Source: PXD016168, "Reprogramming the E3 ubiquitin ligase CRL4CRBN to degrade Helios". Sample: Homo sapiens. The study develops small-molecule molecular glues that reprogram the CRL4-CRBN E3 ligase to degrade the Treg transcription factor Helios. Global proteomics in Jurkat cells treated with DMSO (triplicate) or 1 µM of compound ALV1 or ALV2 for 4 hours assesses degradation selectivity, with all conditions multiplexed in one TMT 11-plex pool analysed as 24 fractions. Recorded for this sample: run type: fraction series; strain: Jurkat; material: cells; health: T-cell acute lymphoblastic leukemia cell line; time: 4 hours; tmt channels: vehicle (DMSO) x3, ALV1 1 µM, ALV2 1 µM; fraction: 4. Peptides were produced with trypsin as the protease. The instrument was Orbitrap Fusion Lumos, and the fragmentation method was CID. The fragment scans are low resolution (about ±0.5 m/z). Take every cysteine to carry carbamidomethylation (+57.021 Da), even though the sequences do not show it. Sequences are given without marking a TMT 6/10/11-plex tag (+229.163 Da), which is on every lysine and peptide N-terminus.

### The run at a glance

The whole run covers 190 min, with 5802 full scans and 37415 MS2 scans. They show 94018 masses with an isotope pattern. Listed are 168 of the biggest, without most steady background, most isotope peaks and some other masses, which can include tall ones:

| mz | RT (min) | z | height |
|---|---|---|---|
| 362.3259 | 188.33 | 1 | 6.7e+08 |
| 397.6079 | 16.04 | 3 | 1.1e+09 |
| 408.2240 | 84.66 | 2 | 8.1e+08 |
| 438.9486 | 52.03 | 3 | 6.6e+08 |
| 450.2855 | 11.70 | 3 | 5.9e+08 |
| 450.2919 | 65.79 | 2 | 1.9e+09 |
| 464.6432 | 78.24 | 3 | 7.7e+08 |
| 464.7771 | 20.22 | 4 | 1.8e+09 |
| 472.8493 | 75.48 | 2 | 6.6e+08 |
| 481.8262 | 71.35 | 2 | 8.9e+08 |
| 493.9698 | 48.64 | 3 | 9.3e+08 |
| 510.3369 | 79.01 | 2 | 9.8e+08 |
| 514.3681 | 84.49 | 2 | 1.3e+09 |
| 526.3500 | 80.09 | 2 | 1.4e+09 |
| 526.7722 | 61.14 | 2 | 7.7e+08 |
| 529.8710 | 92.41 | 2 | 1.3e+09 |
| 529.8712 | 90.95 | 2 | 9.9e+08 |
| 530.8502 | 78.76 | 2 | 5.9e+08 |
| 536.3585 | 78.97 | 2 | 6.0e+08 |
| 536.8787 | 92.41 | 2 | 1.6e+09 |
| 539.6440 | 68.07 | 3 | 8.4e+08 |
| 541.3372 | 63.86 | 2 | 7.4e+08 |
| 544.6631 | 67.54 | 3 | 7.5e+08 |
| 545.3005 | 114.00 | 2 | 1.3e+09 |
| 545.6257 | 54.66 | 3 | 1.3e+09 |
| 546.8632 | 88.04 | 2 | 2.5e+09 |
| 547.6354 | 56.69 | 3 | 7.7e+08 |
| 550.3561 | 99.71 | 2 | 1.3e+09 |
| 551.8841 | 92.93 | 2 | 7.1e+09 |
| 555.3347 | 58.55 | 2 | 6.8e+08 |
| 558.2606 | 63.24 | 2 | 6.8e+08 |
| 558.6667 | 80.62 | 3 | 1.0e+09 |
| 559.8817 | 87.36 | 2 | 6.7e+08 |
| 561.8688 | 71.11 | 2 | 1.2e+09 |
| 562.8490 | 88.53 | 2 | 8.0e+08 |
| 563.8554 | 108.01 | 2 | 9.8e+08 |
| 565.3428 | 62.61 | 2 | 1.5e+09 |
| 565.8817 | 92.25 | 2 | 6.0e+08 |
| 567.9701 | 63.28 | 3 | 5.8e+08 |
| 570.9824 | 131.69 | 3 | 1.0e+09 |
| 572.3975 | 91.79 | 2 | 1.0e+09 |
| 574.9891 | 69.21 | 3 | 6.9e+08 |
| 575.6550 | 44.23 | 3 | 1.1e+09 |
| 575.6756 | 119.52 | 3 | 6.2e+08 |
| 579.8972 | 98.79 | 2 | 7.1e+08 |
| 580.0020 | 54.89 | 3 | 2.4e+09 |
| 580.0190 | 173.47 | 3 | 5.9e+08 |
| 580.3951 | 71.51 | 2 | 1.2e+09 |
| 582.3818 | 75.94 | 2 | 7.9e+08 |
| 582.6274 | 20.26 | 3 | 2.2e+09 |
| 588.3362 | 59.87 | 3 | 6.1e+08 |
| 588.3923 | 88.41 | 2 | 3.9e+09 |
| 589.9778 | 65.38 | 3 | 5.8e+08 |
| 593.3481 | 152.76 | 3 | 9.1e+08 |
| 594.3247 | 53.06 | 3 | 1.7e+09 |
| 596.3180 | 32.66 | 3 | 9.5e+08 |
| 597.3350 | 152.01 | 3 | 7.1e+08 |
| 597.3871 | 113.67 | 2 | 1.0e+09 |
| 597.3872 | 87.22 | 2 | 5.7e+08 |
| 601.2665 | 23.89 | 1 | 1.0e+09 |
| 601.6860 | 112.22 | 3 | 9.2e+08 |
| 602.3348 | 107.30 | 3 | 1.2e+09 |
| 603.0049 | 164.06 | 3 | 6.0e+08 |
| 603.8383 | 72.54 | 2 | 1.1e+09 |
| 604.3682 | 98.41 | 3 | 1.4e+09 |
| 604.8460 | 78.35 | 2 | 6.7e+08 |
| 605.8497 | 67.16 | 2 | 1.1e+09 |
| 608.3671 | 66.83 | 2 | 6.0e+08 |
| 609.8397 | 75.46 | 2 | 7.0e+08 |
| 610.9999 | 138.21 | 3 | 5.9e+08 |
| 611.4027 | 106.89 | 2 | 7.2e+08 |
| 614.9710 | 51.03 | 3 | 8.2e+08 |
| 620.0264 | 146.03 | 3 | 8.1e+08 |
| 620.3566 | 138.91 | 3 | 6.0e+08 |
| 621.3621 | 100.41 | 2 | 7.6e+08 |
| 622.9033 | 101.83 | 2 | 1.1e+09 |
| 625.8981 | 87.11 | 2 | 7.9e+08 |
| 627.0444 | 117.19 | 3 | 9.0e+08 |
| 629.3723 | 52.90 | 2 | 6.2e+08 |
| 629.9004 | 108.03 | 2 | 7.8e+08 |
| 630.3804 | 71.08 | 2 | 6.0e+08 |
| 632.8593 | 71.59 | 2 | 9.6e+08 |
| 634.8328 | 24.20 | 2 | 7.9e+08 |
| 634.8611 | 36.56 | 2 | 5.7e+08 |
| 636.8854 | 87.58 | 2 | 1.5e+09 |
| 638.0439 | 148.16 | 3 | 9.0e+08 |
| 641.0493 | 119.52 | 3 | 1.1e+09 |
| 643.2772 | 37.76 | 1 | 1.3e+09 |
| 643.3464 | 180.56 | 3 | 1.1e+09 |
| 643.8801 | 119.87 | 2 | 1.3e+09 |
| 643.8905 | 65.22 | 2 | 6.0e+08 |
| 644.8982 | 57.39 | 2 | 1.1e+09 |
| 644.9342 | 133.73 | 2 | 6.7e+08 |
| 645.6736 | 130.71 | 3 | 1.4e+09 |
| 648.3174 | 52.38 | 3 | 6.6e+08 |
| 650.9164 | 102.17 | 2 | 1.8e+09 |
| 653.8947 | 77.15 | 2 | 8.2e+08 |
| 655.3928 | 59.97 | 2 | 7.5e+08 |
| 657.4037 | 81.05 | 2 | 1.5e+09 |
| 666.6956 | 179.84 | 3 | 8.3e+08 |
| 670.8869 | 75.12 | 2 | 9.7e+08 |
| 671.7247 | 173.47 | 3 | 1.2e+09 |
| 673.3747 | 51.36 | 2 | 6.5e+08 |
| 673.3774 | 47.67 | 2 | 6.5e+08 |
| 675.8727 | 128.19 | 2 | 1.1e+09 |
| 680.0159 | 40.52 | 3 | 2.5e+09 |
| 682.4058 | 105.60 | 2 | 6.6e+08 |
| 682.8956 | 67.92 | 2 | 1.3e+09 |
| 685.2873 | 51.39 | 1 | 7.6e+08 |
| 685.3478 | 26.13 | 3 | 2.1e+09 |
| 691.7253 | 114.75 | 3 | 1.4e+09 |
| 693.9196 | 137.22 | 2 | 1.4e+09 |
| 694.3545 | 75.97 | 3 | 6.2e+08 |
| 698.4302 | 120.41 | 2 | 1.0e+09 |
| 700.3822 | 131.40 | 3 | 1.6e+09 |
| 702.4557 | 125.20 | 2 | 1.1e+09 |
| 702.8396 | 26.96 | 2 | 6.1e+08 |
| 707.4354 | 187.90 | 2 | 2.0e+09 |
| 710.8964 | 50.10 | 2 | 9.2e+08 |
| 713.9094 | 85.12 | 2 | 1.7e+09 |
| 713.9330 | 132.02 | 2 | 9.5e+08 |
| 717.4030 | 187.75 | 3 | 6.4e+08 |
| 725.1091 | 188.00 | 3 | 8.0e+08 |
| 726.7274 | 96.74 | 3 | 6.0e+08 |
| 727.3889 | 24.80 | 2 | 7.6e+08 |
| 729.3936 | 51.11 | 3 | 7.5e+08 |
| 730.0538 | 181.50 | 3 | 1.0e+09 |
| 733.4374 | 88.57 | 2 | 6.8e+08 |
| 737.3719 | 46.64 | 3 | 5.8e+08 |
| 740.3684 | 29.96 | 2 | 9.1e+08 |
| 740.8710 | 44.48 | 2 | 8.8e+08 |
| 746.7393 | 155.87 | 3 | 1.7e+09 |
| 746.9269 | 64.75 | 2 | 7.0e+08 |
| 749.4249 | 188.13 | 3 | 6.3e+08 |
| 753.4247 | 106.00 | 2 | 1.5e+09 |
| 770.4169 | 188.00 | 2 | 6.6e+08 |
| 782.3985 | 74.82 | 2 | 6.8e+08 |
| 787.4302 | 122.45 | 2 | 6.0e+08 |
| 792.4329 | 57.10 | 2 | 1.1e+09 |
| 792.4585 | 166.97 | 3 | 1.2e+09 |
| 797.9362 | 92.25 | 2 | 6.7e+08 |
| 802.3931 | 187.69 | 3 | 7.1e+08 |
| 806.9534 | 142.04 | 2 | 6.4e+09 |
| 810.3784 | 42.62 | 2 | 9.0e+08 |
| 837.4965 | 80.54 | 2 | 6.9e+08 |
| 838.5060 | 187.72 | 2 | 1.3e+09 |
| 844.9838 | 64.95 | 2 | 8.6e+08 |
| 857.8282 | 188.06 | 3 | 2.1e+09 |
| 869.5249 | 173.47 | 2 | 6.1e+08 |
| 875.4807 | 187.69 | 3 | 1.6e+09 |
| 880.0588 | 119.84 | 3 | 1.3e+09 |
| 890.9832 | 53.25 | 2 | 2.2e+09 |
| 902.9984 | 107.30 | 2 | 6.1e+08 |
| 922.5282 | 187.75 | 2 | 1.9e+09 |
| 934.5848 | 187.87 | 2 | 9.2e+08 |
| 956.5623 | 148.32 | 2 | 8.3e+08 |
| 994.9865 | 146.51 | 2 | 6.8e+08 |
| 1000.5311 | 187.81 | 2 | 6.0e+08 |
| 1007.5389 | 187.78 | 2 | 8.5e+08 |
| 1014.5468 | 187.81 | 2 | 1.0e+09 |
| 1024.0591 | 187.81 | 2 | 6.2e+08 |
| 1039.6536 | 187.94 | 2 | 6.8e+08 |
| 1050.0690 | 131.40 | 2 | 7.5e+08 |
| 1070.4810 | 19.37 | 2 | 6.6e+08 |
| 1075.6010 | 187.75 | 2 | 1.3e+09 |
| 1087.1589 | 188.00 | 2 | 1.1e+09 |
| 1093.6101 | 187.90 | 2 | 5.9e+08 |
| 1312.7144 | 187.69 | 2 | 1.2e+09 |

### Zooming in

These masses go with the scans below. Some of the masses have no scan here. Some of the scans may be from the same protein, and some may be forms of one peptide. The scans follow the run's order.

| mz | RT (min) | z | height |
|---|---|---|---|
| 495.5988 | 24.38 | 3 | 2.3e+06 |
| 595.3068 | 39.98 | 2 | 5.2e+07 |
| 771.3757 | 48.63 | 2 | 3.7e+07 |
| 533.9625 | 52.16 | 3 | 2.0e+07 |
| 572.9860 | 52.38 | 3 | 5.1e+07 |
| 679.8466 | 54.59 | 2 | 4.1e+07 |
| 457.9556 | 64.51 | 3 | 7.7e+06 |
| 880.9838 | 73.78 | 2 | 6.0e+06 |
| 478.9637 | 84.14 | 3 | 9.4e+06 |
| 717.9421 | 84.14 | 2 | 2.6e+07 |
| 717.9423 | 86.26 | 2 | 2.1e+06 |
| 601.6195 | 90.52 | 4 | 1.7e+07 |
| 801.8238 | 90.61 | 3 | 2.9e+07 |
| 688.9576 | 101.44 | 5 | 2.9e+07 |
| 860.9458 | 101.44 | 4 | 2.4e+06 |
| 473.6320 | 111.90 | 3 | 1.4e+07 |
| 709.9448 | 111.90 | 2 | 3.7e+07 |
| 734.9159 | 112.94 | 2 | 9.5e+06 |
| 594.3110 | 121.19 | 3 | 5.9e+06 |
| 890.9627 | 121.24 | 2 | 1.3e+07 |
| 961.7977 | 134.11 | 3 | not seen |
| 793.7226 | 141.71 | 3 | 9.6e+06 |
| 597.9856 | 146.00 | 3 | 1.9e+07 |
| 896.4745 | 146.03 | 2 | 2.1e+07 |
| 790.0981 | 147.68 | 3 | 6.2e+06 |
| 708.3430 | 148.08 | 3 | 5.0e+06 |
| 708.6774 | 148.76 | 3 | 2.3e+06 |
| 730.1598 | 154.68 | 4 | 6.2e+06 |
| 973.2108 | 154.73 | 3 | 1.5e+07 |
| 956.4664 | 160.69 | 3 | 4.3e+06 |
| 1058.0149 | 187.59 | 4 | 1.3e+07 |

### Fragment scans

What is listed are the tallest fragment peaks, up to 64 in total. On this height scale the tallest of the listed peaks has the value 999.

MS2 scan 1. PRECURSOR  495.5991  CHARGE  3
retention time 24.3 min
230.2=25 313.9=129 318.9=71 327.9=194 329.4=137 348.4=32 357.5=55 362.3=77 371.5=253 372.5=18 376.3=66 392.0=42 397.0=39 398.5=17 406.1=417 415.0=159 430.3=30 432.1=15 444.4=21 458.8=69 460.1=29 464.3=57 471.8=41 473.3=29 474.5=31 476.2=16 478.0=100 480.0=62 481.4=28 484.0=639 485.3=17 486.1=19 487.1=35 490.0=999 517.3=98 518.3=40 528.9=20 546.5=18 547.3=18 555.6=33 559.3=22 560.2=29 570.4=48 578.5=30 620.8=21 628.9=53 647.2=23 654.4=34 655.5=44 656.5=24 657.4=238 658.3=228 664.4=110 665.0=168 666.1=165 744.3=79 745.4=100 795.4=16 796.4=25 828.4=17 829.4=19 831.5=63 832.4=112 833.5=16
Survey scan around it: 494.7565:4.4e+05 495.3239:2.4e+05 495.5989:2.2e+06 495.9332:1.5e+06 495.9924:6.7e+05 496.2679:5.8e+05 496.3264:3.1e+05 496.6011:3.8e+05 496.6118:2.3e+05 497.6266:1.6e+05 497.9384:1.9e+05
Best candidate: SLSHSSPWQAR
Probability: 99%
Competing matches: none close
What each peak is: 327.9 (b4++), 329.4 (y5++), 371.5 (b5++), 406.1 (b6-H2O++), 415.0 (b6++), 430.3 (b2+), 490.0 (precursor-H2O+++), 517.3 (b3+), 518.3 (b3+ isotope), 560.2 (y4+), 654.4 (b4+), 657.4 (y5+), 744.3 (y6+), 828.4 (b6+), 831.5 (y7+)

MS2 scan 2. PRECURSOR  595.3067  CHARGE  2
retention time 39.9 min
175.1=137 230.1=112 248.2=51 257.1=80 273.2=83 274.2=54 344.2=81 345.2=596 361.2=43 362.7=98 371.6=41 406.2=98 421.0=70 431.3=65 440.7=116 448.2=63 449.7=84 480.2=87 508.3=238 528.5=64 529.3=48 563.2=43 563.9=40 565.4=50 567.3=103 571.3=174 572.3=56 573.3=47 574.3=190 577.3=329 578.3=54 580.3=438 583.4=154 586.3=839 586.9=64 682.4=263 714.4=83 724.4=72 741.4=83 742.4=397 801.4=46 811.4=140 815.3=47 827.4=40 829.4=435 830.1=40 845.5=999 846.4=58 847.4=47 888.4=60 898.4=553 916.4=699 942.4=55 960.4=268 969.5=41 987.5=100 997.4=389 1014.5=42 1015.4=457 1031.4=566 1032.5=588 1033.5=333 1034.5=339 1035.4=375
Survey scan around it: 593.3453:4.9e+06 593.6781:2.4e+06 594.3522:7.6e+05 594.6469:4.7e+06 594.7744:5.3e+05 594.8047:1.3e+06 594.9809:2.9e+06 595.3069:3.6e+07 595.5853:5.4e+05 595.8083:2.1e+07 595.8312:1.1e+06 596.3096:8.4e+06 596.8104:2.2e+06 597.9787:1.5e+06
Best candidate: DYSFSSVR
Probability: 99%
Competing matches: none close
What each peak is: 175.1 (y1+), 257.1 (y2-NH3+), 274.2 (y2+), 344.2 (y3-NH3+), 345.2 (b1+), 361.2 (y3+), 431.3 (y4-NH3+), 448.2 (y4+), 480.2 (a2+), 508.3 (b2+), 567.3 (a3+), 577.3 (b3-H2O+), 586.3 (precursor-H2O++), 682.4 (y6+), 714.4 (a4+), 724.4 (b4-H2O+), 742.4 (b4+), 801.4 (a5+), 811.4 (b5-H2O+), 827.4 (y7-H2O+), 829.4 (b5+), 845.5 (y7+), 846.4 (y7+ isotope), 888.4 (a6+), 898.4 (b6-H2O+), 916.4 (b6+), 987.5 (a7+), 997.4 (b7-H2O+), 1015.4 (b7+)

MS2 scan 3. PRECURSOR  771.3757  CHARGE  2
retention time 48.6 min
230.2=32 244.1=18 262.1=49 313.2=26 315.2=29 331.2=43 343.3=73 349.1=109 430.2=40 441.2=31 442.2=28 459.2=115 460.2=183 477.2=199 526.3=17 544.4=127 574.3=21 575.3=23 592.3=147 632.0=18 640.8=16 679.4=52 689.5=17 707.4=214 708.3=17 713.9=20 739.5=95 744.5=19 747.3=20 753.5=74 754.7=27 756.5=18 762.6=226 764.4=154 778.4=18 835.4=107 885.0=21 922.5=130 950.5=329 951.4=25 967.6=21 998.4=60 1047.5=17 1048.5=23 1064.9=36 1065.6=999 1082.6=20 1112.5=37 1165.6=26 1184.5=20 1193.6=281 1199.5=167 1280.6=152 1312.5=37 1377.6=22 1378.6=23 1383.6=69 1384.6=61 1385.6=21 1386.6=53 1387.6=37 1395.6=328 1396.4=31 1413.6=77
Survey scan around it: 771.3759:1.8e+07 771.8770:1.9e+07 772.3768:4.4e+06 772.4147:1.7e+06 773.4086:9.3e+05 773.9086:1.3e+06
Best candidate: none found

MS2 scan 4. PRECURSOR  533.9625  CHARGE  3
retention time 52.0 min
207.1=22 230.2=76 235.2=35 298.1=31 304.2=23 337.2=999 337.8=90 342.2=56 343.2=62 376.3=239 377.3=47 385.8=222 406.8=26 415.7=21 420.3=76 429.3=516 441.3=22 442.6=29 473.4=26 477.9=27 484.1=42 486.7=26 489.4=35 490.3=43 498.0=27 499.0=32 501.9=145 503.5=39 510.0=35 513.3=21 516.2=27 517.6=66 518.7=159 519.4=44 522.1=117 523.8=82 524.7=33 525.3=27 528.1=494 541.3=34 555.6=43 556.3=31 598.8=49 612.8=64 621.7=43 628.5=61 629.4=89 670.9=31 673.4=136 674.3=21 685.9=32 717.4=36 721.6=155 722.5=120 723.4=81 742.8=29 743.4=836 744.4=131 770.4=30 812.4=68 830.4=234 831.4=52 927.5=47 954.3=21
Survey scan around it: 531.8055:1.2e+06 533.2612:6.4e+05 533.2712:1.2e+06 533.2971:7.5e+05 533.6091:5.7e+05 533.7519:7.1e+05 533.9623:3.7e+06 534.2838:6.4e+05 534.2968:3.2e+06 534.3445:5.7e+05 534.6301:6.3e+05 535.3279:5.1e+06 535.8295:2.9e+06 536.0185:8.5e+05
Best candidate: IWVDSPHCK
Probability: 99%
Competing matches: none close
What each peak is: 337.2 (y3++), 343.2 (b1+), 376.3 (y1+), 377.3 (y1+ isotope), 385.8 (y4++), 415.7 (b5++), 429.3 (y5++), 523.8 (b7-H2O++), 528.1 (precursor-H2O+++), 612.8 (b8++), 628.5 (b3+), 629.4 (y8++), 673.4 (y3+), 674.3 (y3+ isotope), 743.4 (b4+), 744.4 (b4+ isotope), 770.4 (y4+), 812.4 (b5-H2O+), 830.4 (b5+), 831.4 (b5+ isotope), 927.5 (b6+)

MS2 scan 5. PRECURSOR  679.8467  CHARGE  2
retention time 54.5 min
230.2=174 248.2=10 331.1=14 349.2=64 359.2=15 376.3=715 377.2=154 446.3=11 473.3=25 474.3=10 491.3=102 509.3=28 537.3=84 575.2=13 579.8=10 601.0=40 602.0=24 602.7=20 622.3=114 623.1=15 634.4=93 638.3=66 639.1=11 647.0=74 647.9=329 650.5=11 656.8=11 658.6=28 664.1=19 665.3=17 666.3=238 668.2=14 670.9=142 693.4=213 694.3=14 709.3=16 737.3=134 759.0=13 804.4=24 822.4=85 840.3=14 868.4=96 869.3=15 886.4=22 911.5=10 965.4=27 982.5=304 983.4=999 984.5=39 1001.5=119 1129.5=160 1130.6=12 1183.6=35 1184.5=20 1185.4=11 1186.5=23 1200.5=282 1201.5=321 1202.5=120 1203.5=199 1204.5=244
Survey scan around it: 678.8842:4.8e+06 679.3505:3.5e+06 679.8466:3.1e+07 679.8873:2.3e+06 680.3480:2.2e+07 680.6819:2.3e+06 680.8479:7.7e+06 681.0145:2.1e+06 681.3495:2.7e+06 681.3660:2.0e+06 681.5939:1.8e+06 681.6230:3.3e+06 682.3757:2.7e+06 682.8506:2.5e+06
Best candidate: FCEAMDK
Probability: 99%
Competing matches: none close
What each peak is: 349.2 (a1+), 376.3 (y1+), 377.2 (b1+), 473.3 (y2-H2O+), 491.3 (y2+), 509.3 (a2+), 537.3 (b2+), 622.3 (y3+), 638.3 (a3+), 666.3 (b3+), 670.9 (precursor-H2O++), 693.4 (y4+), 694.3 (y4+ isotope), 737.3 (b4+), 804.4 (y5-H2O+), 822.4 (y5+), 868.4 (b5+), 869.3 (b5+ isotope), 982.5 (y6+), 983.4 (b6+), 984.5 (b6+ isotope)

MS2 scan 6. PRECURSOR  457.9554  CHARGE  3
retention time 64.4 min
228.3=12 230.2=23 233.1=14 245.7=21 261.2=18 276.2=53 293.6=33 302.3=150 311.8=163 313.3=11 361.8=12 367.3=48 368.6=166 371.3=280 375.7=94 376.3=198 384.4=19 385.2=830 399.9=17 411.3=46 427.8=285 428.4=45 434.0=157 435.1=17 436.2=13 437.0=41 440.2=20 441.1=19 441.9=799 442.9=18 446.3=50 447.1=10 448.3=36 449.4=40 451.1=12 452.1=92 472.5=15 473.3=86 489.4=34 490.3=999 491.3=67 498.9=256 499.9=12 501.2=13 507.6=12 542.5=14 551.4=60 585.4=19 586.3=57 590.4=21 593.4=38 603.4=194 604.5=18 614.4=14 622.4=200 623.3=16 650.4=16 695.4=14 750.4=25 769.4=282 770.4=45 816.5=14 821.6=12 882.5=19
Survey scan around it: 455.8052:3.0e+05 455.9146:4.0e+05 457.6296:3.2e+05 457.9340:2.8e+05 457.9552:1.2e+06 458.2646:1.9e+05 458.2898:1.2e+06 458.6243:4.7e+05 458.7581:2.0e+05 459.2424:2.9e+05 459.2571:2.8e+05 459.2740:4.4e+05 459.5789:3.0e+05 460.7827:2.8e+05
Best candidate: HLAAFINK
Probability: 99%
Competing matches: none close
What each peak is: 245.7 (y2++), 276.2 (b3++), 302.3 (y3++), 311.8 (b4++), 367.3 (b1+), 375.7 (y4++), 376.3 (y1+), 385.2 (b5++), 411.3 (y5++), 441.9 (b6++), 452.1 (precursor-H2O+++), 473.3 (y2-NH3+), 490.3 (y2+), 491.3 (y2+ isotope), 498.9 (b7++), 551.4 (b3+), 586.3 (y3-NH3+), 603.4 (y3+), 604.5 (y3+ isotope), 622.4 (b4+), 623.3 (b4+ isotope), 750.4 (y4+), 769.4 (b5+), 770.4 (b5+ isotope)

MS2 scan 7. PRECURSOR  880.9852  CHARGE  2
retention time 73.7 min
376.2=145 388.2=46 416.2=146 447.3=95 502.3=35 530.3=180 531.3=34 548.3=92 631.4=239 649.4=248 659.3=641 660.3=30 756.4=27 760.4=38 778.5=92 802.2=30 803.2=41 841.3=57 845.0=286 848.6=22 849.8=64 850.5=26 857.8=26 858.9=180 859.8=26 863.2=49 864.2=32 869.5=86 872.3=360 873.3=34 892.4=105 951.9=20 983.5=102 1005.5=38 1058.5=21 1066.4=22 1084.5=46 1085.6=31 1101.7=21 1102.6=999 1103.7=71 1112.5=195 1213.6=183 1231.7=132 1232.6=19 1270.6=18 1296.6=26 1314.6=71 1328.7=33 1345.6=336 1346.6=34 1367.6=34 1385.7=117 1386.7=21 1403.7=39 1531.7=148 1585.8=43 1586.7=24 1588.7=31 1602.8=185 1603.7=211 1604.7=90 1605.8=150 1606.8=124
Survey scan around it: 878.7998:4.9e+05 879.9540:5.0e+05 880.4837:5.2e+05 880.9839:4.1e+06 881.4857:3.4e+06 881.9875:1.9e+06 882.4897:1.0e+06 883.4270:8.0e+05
Best candidate: WNEPLNETTAK
Probability: 99%
Competing matches: none close
What each peak is: 376.2 (y1+), 388.2 (a1+), 416.2 (b1+), 447.3 (y2+), 502.3 (a2+), 530.3 (b2+), 548.3 (y3+), 631.4 (a3+ or y4-H2O+), 649.4 (y4+), 659.3 (b3+), 660.3 (b3+ isotope), 756.4 (b4+), 760.4 (y5-H2O+), 778.5 (y5+), 869.5 (b5+), 872.3 (precursor-H2O++), 892.4 (y6+), 983.5 (b6+), 1005.5 (y7+), 1102.6 (y8+), 1103.7 (y8+ isotope), 1112.5 (b7+), 1213.6 (b8+), 1231.7 (y9+), 1232.6 (y9+ isotope), 1296.6 (b9-H2O+), 1314.6 (b9+), 1328.7 (y10-NH3+), 1345.6 (y10+), 1346.6 (y10+ isotope), 1367.6 (b10-H2O+), 1385.7 (b10+), 1386.7 (b10+ isotope)

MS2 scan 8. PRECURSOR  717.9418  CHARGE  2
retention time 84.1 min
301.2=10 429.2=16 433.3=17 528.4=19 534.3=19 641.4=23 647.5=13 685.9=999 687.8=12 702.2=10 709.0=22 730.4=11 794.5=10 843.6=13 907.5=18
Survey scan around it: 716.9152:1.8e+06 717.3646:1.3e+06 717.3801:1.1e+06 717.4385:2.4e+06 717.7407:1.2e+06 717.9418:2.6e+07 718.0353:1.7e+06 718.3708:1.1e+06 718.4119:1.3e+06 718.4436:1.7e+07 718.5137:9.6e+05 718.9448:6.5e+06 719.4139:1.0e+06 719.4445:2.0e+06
Best candidate: AQVLM[Oxidation]LTGK
Probability: 90%
Competing matches: none close
What each peak is: 301.2 (b1+), 429.2 (b2+), 433.3 (y2+), 528.4 (b3+), 534.3 (y3+), 641.4 (b4+), 709.0 (precursor-H2O++)

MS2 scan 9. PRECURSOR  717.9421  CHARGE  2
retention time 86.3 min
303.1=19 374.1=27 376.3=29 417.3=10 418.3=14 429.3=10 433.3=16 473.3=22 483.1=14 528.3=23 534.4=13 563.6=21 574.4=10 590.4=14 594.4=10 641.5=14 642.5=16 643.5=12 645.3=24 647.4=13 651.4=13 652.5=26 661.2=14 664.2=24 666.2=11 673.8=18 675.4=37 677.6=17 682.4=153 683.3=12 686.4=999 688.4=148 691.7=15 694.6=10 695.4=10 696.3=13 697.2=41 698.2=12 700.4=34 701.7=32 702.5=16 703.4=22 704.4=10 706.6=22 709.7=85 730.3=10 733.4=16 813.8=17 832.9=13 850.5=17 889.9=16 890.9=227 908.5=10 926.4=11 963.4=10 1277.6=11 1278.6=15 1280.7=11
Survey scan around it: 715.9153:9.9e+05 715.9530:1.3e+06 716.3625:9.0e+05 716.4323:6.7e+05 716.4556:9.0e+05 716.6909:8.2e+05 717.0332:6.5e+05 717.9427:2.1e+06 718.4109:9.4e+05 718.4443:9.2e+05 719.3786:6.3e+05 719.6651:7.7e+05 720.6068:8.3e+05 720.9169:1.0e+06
Best candidate: AQVLM[Oxidation]LTGK
Probability: 90%
Competing matches: none close
What each peak is: 376.3 (y1+), 528.3 (b3+)

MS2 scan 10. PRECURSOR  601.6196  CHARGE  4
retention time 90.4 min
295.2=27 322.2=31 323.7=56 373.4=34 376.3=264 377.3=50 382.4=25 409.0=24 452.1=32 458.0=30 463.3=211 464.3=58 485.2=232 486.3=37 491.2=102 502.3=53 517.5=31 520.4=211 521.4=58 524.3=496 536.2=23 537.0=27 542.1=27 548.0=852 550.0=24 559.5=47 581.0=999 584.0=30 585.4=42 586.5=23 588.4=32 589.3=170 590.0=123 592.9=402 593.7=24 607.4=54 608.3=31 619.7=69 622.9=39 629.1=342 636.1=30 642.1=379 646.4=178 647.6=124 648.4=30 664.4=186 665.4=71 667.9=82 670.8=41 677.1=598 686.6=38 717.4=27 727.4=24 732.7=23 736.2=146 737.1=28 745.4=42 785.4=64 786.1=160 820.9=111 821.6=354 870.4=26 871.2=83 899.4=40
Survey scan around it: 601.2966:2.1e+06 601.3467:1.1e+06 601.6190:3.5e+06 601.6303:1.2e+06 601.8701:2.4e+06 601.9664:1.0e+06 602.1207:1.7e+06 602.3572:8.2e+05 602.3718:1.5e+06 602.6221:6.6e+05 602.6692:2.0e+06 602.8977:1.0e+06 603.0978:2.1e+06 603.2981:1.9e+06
Best candidate: SQGKVLQATVVAVGSGSK
Probability: 99%
Competing matches: none close
What each peak is: 376.3 (y1+), 377.3 (y1+ isotope), 463.3 (y2+), 464.3 (y2+ isotope), 485.2 (b3-NH3+), 486.3 (b3-NH3+ isotope), 520.4 (y3+), 521.4 (y3+ isotope), 589.3 (y4-H2O+), 607.4 (y4+), 646.4 (y5-H2O+), 664.4 (y5+), 665.4 (y5+ isotope), 736.2 (b10++), 820.9 (b12++)

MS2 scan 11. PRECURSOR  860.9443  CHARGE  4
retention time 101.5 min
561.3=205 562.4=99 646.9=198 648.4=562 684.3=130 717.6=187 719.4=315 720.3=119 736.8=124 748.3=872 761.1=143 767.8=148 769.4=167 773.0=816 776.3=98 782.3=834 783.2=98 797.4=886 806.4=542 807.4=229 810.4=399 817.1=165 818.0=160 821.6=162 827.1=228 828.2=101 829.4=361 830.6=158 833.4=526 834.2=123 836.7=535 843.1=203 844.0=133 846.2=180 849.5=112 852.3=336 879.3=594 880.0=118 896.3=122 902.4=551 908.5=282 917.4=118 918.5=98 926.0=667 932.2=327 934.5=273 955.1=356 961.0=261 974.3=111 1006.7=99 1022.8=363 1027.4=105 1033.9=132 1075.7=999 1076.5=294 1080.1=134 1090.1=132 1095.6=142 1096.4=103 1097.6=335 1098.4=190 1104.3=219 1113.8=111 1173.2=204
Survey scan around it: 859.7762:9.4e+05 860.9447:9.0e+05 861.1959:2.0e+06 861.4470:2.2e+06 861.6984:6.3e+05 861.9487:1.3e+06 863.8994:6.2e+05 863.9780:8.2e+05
Best candidate: LQSMLGSLRPAHLGPCSDGHYQSASGQK
Probability: 99%
Competing matches: none close
What each peak is: 561.3 (y3+), 562.4 (y3+ isotope), 648.4 (y4+), 719.4 (y5+), 720.3 (y5+ isotope), 761.1 (b12++), 782.3 (b20+++), 806.4 (y6+), 807.4 (y6+ isotope), 836.7 (b21+++), 846.2 (b14++), 879.3 (b22+++), 917.4 (y7-NH3+), 934.5 (y7+), 961.0 (y16++ or b25+++), 1022.8 (b27+++), 1075.7 (b18++), 1097.6 (y8+), 1098.4 (y8+ isotope), 1113.8 (y19++)

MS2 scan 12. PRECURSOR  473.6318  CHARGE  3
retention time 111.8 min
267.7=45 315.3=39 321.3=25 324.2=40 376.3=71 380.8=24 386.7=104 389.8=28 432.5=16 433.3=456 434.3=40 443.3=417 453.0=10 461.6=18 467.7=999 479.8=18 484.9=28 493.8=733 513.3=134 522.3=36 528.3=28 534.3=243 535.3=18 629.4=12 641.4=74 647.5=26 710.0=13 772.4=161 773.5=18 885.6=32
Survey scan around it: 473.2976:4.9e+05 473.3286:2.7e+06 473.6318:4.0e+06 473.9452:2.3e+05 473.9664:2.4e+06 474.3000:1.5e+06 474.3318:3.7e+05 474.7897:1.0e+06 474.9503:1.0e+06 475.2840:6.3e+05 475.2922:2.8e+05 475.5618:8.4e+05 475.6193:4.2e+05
Compared with scan 8, the neutral mass is about 16.00 Da lighter. Shared peaks include that scan's b3+, b4+, y2+ and y3+.
Best candidate: AQVLMLTGK
Probability: 99%
Competing matches: none close
What each peak is: 267.7 (y3++), 315.3 (y4-H2O++), 321.3 (b4++), 324.2 (y4++), 376.3 (y1+), 380.8 (y5-H2O++), 386.7 (b5++), 389.8 (y5++), 433.3 (y2+), 443.3 (b6++), 467.7 (precursor-H2O+++), 484.9 (b7-H2O++), 493.8 (b7++), 513.3 (b8-H2O++), 522.3 (b8++), 528.3 (b3+), 534.3 (y3+), 535.3 (y3+ isotope), 641.4 (b4+), 647.5 (y4+), 772.4 (b5+), 773.5 (b5+ isotope), 885.6 (b6+)

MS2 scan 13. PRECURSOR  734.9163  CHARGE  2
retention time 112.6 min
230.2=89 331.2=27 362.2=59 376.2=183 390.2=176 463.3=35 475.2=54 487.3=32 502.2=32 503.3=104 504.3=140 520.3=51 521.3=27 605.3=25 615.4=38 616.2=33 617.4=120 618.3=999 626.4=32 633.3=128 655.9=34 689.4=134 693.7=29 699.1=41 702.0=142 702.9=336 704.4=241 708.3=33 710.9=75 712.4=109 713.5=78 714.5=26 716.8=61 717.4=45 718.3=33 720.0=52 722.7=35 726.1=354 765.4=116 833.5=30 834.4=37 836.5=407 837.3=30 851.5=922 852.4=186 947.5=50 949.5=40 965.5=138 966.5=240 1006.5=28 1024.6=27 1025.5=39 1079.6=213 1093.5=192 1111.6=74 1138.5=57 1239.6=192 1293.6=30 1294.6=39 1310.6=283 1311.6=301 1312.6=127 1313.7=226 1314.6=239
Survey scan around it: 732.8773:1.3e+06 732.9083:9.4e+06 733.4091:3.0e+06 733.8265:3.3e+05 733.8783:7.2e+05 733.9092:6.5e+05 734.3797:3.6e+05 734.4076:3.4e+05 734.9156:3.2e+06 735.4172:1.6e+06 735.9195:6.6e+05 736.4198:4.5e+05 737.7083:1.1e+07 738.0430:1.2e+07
Best candidate: CLDFSLQK
Probability: 99%
Competing matches: none close
What each peak is: 362.2 (a1+), 376.2 (y1+), 390.2 (b1+), 475.2 (a2+), 487.3 (y2-NH3+), 503.3 (b2+), 504.3 (y2+), 617.4 (y3+), 618.3 (b3+), 704.4 (y4+), 726.1 (precursor-H2O++), 765.4 (b4+), 833.5 (y5-H2O+), 851.5 (y5+), 947.5 (b6-H2O+), 949.5 (y6-NH3+), 965.5 (b6+), 966.5 (y6+), 1079.6 (y7+), 1093.5 (b7+)

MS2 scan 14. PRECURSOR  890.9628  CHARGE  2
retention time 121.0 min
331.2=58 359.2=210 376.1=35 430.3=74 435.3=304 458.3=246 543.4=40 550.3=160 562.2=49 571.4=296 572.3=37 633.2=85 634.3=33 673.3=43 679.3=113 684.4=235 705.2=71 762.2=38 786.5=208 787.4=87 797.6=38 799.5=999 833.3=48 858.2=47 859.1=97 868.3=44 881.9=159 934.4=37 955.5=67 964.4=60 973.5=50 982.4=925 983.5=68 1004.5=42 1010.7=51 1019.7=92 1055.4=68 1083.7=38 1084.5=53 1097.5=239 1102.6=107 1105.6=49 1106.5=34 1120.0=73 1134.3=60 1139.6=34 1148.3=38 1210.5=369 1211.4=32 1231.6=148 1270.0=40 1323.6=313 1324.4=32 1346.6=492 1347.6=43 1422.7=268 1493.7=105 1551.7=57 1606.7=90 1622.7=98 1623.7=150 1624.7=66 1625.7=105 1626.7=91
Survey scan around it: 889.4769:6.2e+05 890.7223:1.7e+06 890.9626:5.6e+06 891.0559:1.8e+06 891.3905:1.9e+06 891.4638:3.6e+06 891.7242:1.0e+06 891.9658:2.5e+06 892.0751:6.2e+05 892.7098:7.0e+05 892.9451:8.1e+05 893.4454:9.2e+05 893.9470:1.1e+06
Best candidate: EVILDSSEEDFIR
Probability: 99%
Competing matches: none close
What each peak is: 331.2 (a1+), 359.2 (b1+), 430.3 (a2+), 435.3 (y3+), 458.3 (b2+), 543.4 (a3+), 550.3 (y4+), 571.4 (b3+), 572.3 (b3+ isotope), 679.3 (y5+), 684.4 (b4+), 799.5 (b5+), 881.9 (precursor-H2O++), 955.5 (b7-H2O+), 964.4 (y8-H2O+), 973.5 (b7+), 982.4 (y8+), 983.5 (y8+ isotope), 1084.5 (b8-H2O+), 1097.5 (y9+), 1102.6 (b8+), 1210.5 (y10+), 1211.4 (y10+ isotope), 1231.6 (b9+), 1323.6 (y11+), 1324.4 (y11+ isotope), 1346.6 (b10+), 1347.6 (b10+ isotope), 1422.7 (y12+), 1493.7 (b11+), 1606.7 (b12+)

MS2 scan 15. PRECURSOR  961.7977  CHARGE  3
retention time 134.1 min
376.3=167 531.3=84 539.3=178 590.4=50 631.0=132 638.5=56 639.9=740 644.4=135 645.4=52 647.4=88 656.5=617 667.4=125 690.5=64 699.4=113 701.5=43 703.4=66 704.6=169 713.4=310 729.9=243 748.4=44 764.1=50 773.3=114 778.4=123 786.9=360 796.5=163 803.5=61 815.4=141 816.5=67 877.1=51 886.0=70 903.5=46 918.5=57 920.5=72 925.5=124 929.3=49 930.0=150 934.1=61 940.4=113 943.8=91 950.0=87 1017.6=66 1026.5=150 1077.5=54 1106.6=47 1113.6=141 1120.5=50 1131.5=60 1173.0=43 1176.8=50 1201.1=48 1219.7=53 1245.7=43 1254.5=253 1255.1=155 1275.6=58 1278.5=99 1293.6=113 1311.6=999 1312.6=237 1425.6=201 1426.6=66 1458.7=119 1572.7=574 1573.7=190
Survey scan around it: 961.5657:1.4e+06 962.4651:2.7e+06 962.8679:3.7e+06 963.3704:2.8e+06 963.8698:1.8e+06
Best candidate: SVDLGNSDNM[Oxidation]FFPTSTEEQYK
Probability: 99%
Competing matches: none close
What each peak is: 376.3 (y1+), 531.3 (b3+), 539.3 (y2+), 631.0 (b10-H2O++), 639.9 (b10++), 644.4 (b4+), 645.4 (b4+ isotope), 656.5 (y9++), 667.4 (y3+), 701.5 (b5+), 704.6 (b11-H2O++), 713.4 (b11++), 729.9 (y10++), 786.9 (b12++), 796.5 (y4+), 803.5 (y11++), 815.4 (b6+), 816.5 (b6+ isotope), 886.0 (b14++), 920.5 (b15-H2O++), 925.5 (y5+), 934.1 (y13++), 1017.6 (b8+), 1026.5 (y6+), 1113.6 (y7+), 1120.5 (y17++), 1131.5 (b9+), 1173.0 (b19++), 1245.7 (b20-H2O++), 1254.5 (b20++), 1278.5 (b10+), 1293.6 (y9-H2O+), 1311.6 (y9+), 1312.6 (y9+ isotope), 1425.6 (b11+), 1426.6 (b11+ isotope), 1458.7 (y10+), 1572.7 (b12+), 1573.7 (b12+ isotope)

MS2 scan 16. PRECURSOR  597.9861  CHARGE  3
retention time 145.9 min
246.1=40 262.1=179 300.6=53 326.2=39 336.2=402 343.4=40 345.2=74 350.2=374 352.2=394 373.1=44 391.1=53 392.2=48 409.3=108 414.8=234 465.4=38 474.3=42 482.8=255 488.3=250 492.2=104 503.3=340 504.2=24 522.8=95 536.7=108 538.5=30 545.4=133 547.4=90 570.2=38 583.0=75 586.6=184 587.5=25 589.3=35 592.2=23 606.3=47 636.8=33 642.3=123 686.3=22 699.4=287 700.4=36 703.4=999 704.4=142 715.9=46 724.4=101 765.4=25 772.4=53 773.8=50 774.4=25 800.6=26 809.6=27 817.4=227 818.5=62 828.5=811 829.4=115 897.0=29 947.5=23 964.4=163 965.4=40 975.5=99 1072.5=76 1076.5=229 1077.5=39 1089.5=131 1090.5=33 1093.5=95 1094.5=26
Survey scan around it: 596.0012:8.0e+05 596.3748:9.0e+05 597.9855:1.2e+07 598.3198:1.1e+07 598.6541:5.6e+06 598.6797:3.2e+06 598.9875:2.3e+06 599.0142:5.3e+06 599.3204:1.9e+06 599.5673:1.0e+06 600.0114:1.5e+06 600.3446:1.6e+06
Best candidate: ICPVEFNPNFVAR
Probability: 99%
Competing matches: none close
What each peak is: 246.1 (y2+), 345.2 (y3+), 350.2 (b4++), 352.2 (y6++), 409.3 (y7++), 414.8 (b5++), 482.8 (y8++), 488.3 (b6++), 492.2 (y4+), 503.3 (b2+), 504.2 (b2+ isotope), 536.7 (b7-H2O++ or b7-NH3++), 545.4 (b7++), 547.4 (y9++), 589.3 (y5-NH3+), 606.3 (y5+), 642.3 (b9-H2O++ or b9-NH3++), 686.3 (y6-NH3+), 699.4 (b4+), 700.4 (b4+ isotope), 703.4 (y6+), 704.4 (y6+ isotope), 724.4 (b10++), 817.4 (y7+), 818.5 (y7+ isotope), 828.5 (b5+), 829.4 (b5+ isotope), 964.4 (y8+), 965.4 (y8+ isotope), 975.5 (b6+), 1072.5 (b7-NH3+), 1076.5 (y9-NH3+), 1077.5 (y9-NH3+ isotope), 1089.5 (b7+), 1090.5 (b7+ isotope), 1093.5 (y9+), 1094.5 (y9+ isotope)

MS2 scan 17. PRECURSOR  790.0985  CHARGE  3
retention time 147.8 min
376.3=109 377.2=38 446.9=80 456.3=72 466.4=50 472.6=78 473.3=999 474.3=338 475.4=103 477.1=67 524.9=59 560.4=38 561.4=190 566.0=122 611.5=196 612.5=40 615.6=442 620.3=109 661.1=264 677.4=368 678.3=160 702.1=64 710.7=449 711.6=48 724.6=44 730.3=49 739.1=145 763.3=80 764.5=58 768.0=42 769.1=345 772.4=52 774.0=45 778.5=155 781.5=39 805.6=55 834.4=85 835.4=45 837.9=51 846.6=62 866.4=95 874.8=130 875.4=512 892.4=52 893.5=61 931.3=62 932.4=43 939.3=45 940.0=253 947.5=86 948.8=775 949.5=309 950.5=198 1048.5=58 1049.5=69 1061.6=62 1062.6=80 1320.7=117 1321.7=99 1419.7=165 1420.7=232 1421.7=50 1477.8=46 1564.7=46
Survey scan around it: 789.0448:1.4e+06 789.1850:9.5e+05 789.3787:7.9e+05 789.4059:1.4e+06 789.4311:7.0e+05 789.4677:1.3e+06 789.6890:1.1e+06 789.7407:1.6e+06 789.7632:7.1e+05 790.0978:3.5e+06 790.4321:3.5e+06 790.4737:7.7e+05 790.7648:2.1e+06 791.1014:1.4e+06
Best candidate: LISGYALNCVVGSQGM[Oxidation]PK
Probability: 99%
Competing matches: none close
What each peak is: 376.3 (y1+), 377.2 (y1+ isotope), 446.9 (y6++), 473.3 (y2+), 474.3 (y2+ isotope), 524.9 (y8++), 611.5 (b9++), 620.3 (y3+), 661.1 (b10++), 677.4 (y4+), 678.3 (y4+ isotope), 710.7 (b11++), 739.1 (b12++), 763.3 (b5+), 768.0 (y12++), 805.6 (y5+), 834.4 (b6+), 835.4 (b6+ isotope), 846.6 (b14++), 866.4 (b15-H2O++ or b15-NH3++), 874.8 (b15++), 892.4 (y6+), 947.5 (b7+), 948.8 (b16++), 949.5 (y7+), 950.5 (y7+ isotope), 1048.5 (y8+), 1061.6 (b8+), 1320.7 (b10+), 1321.7 (b10+ isotope), 1419.7 (b11+)

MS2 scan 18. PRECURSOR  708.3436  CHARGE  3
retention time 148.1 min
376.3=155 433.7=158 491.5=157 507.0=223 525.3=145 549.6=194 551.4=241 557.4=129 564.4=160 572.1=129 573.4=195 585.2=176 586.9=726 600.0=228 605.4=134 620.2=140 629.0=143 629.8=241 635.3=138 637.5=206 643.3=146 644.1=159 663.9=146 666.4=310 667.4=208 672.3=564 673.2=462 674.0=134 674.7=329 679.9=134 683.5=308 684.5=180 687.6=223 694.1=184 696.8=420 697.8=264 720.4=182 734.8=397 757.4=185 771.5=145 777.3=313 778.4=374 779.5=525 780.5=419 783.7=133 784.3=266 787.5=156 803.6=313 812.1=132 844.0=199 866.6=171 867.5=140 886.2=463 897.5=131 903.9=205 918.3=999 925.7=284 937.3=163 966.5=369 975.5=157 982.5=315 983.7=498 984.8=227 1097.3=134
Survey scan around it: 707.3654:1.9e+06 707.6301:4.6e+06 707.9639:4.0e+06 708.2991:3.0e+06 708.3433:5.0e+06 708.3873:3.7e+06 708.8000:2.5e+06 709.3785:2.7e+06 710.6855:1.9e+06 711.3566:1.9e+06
Best candidate: LPLLLSCCCGDDESVR
Probability: 99%
Competing matches: none close
What each peak is: 525.3 (a3+), 605.4 (y5+), 666.4 (b4+), 720.4 (y6+ or y12-H2O++), 777.3 (y7+), 779.5 (b5+), 866.6 (b6+), 925.7 (b14++), 937.3 (y8+), 1097.3 (y9+)

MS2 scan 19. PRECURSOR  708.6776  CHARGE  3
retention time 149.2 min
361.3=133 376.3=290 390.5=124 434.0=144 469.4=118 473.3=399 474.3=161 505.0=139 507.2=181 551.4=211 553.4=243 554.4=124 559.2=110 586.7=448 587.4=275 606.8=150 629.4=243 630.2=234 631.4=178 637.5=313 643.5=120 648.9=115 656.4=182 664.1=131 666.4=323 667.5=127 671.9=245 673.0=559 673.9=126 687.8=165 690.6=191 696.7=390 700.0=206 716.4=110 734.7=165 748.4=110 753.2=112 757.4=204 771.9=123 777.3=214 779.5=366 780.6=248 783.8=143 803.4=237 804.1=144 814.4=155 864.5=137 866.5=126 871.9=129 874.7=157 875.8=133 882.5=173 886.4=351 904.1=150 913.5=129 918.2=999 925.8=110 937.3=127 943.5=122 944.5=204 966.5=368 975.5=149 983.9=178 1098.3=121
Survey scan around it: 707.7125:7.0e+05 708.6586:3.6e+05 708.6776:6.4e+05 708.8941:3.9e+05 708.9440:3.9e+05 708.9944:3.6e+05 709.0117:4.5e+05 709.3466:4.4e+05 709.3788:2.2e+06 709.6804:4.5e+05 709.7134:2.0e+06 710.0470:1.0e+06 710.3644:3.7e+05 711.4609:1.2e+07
Best candidate: LPLLLSCCCGDDESVR selected as M+1
Probability: 80%
Competing matches: none close
What each peak is: 361.3 (y3+), 469.4 (y8++), 553.4 (b3+), 629.4 (y10++), 666.4 (b4+), 667.5 (b4+ isotope), 673.0 (y11++), 777.3 (y7+), 779.5 (b5+), 866.5 (b6+), 937.3 (y8+)

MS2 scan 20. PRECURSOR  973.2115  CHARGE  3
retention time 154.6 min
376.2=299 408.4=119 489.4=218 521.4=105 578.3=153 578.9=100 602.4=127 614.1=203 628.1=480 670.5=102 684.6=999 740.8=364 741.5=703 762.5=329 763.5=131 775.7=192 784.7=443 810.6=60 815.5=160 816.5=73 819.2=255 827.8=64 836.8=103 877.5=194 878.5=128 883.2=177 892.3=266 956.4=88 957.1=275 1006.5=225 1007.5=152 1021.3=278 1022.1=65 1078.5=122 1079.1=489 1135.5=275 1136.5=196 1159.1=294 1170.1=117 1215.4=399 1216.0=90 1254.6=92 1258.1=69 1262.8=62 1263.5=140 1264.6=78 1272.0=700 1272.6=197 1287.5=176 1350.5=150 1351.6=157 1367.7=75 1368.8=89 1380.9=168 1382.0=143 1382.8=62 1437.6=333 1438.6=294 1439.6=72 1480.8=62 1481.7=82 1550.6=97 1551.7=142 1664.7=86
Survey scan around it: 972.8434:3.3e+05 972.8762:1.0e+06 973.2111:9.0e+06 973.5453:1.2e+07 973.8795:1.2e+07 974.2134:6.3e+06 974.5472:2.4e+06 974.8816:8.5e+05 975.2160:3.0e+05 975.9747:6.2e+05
Best candidate: DLKPENVLLSSQEEDCLIK
Probability: 99%
Competing matches: none close
What each peak is: 376.2 (y1+), 408.4 (b3++), 489.4 (y2+), 521.4 (b5++), 578.3 (b6++), 602.4 (y3+), 628.1 (b7++), 684.6 (b8++), 740.8 (b9++), 762.5 (y4+), 763.5 (y4+ isotope), 775.7 (b10-H2O++ or y11++), 784.7 (b10++), 815.5 (b3+), 816.5 (b3+ isotope), 819.2 (b11-H2O++), 827.8 (b11++), 877.5 (y5+), 878.5 (y5+ isotope), 892.3 (b12++), 956.4 (b13++), 1006.5 (y6+), 1007.5 (y6+ isotope), 1021.3 (b14++), 1078.5 (b15++), 1135.5 (y7+), 1136.5 (y7+ isotope), 1159.1 (b16++), 1215.4 (b17++), 1254.6 (b7+), 1262.8 (b18-H2O++), 1263.5 (y8+), 1264.6 (y8+ isotope), 1272.0 (b18++), 1287.5 (y18++), 1350.5 (y9+), 1351.6 (y9+ isotope), 1367.7 (b8+), 1437.6 (y10+), 1438.6 (y10+ isotope), 1480.8 (b9+), 1550.6 (y11+)

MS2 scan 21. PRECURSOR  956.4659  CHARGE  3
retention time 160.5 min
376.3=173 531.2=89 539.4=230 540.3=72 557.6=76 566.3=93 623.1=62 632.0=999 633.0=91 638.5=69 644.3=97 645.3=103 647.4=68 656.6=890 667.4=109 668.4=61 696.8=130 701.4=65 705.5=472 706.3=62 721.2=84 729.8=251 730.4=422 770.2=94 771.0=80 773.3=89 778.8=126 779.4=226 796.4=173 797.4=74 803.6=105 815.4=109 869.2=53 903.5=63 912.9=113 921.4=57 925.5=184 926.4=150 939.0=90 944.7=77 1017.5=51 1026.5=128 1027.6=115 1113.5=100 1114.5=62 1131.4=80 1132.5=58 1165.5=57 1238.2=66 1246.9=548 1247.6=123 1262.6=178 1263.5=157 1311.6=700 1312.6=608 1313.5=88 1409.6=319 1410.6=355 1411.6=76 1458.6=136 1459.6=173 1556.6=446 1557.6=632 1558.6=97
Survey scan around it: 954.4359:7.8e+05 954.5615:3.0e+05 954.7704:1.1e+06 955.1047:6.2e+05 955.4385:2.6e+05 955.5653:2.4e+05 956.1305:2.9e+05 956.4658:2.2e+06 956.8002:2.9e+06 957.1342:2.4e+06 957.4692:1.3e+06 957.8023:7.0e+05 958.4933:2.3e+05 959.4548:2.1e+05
Against scan 15, this peptide measures about 16.00 Da lighter. The peaks in common include scan 15's y5+, y6+, y7+, y9+, y9++, y10+, y10++ and y11++. Shifted by that mass, divided by the ion's charge: that scan's b10+ to 1262.6, b10++ to 632.0, b11+ to 1409.6, b11++ to 705.5, b12+ to 1556.6.
Best candidate: SVDLGNSDNMFFPTSTEEQYK
Probability: 99%
Competing matches: none close
What each peak is: 376.3 (y1+), 531.2 (b3+), 539.4 (y2+), 540.3 (y2+ isotope), 566.3 (b9++), 632.0 (b10++), 644.3 (b4+), 656.6 (y9++), 667.4 (y3+), 668.4 (y3+ isotope), 696.8 (b11-H2O++ or b11-NH3++), 701.4 (b5+), 705.5 (b11++), 729.8 (y10++), 778.8 (b12++), 796.4 (y4+), 803.6 (y11++), 815.4 (b6+), 912.9 (b15-H2O++ or b15-NH3++), 921.4 (b15++), 925.5 (y5+), 1017.5 (b8+), 1026.5 (y6+), 1113.5 (y7+), 1131.4 (b9+), 1132.5 (b9+ isotope), 1165.5 (b19++), 1246.9 (b20++), 1262.6 (b10+), 1263.5 (b10+ isotope), 1311.6 (y9+), 1312.6 (y9+ isotope), 1409.6 (b11+), 1458.6 (y10+), 1556.6 (b12+)

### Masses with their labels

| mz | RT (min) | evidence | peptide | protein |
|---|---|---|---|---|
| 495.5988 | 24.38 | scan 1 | SLSHSSPWQAR | PIKFYVE |
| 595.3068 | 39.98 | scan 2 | DYSFSSVR | TTC5 |
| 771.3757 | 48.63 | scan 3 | unknown | - |
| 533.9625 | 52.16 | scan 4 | IWVDSPHCK | INTS1 |
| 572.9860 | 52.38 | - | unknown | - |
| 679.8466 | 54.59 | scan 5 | FCEAMDK | PIKFYVE |
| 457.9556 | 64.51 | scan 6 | HLAAFINK | INTS1 |
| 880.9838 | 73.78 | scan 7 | WNEPLNETTAK | ZMYM1 |
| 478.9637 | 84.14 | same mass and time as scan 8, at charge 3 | AQVLM[Oxidation]LTGK | TTC5 |
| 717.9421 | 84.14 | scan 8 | AQVLM[Oxidation]LTGK | TTC5 |
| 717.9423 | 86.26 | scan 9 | AQVLM[Oxidation]LTGK | TTC5 |
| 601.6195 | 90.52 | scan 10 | SQGKVLQATVVAVGSGSK | HSPE1 |
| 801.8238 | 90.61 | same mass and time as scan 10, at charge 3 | SQGKVLQATVVAVGSGSK | HSPE1 |
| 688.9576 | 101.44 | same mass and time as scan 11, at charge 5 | LQSMLGSLRPAHLGPCSDGHYQSASGQK | TTC5 |
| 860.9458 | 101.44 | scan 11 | LQSMLGSLRPAHLGPCSDGHYQSASGQK | TTC5 |
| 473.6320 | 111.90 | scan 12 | AQVLMLTGK | TTC5 |
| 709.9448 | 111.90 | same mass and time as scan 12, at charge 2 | AQVLMLTGK | TTC5 |
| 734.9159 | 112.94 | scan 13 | CLDFSLQK | TCP1 |
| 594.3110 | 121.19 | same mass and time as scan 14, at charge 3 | EVILDSSEEDFIR | PIKFYVE |
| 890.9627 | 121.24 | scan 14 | EVILDSSEEDFIR | PIKFYVE |
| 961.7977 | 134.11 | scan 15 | SVDLGNSDNM[Oxidation]FFPTSTEEQYK | ZMYM1 |
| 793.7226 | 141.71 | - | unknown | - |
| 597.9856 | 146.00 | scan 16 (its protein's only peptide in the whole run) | ICPVEFNPNFVAR | TRMT112 (rests on one peptide) |
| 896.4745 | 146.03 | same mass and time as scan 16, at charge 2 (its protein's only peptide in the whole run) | ICPVEFNPNFVAR | TRMT112 (rests on one peptide) |
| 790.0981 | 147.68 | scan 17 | LISGYALNCVVGSQGM[Oxidation]PK | TCP1 |
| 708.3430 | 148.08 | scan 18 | LPLLLSCCCGDDESVR | INTS1 |
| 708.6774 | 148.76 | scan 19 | LPLLLSCCCGDDESVR selected as M+1 (uncertain) | INTS1, if the peptide is right |
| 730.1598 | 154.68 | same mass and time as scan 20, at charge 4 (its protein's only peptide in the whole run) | DLKPENVLLSSQEEDCLIK | CHEK2 (rests on one peptide) |
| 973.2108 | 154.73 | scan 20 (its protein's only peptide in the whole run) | DLKPENVLLSSQEEDCLIK | CHEK2 (rests on one peptide) |
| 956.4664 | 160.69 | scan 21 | SVDLGNSDNMFFPTSTEEQYK | ZMYM1 |
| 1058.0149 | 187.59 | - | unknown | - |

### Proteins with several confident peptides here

- Scans 1, 5 and 14: 3 peptides of 1-phosphatidylinositol 3-phosphate 5-kinase (PIKFYVE, Q9Y2I7). These scans cover residues 1835-1858 and 2076-2082 of its 2098 residues.
- Scans 2, 8, 9, 11 and 12: 3 peptides of Tetratricopeptide repeat protein 5 (TTC5, Q8N0Z6). These scans cover residues 68-76, 289-316 and 402-409 of its 440 residues.
- Scans 4, 6 and 18: 3 peptides of Integrator complex subunit 1 (INTS1, Q8N201). These scans cover residues 239-247, 1762-1777 and 1951-1958 of its 2190 residues. Scan 19 may belong here too.
- Scans 7, 15 and 21: 2 peptides of Zinc finger MYM-type protein 1 (ZMYM1, Q5SVZ6). These scans cover residues 944-964 and 1001-1011 of its 1142 residues.
- Scans 13 and 17: 2 peptides of T-complex protein 1 subunit alpha (TCP1, P17987). These scans cover residues 210-227 and 236-243 of its 556 residues.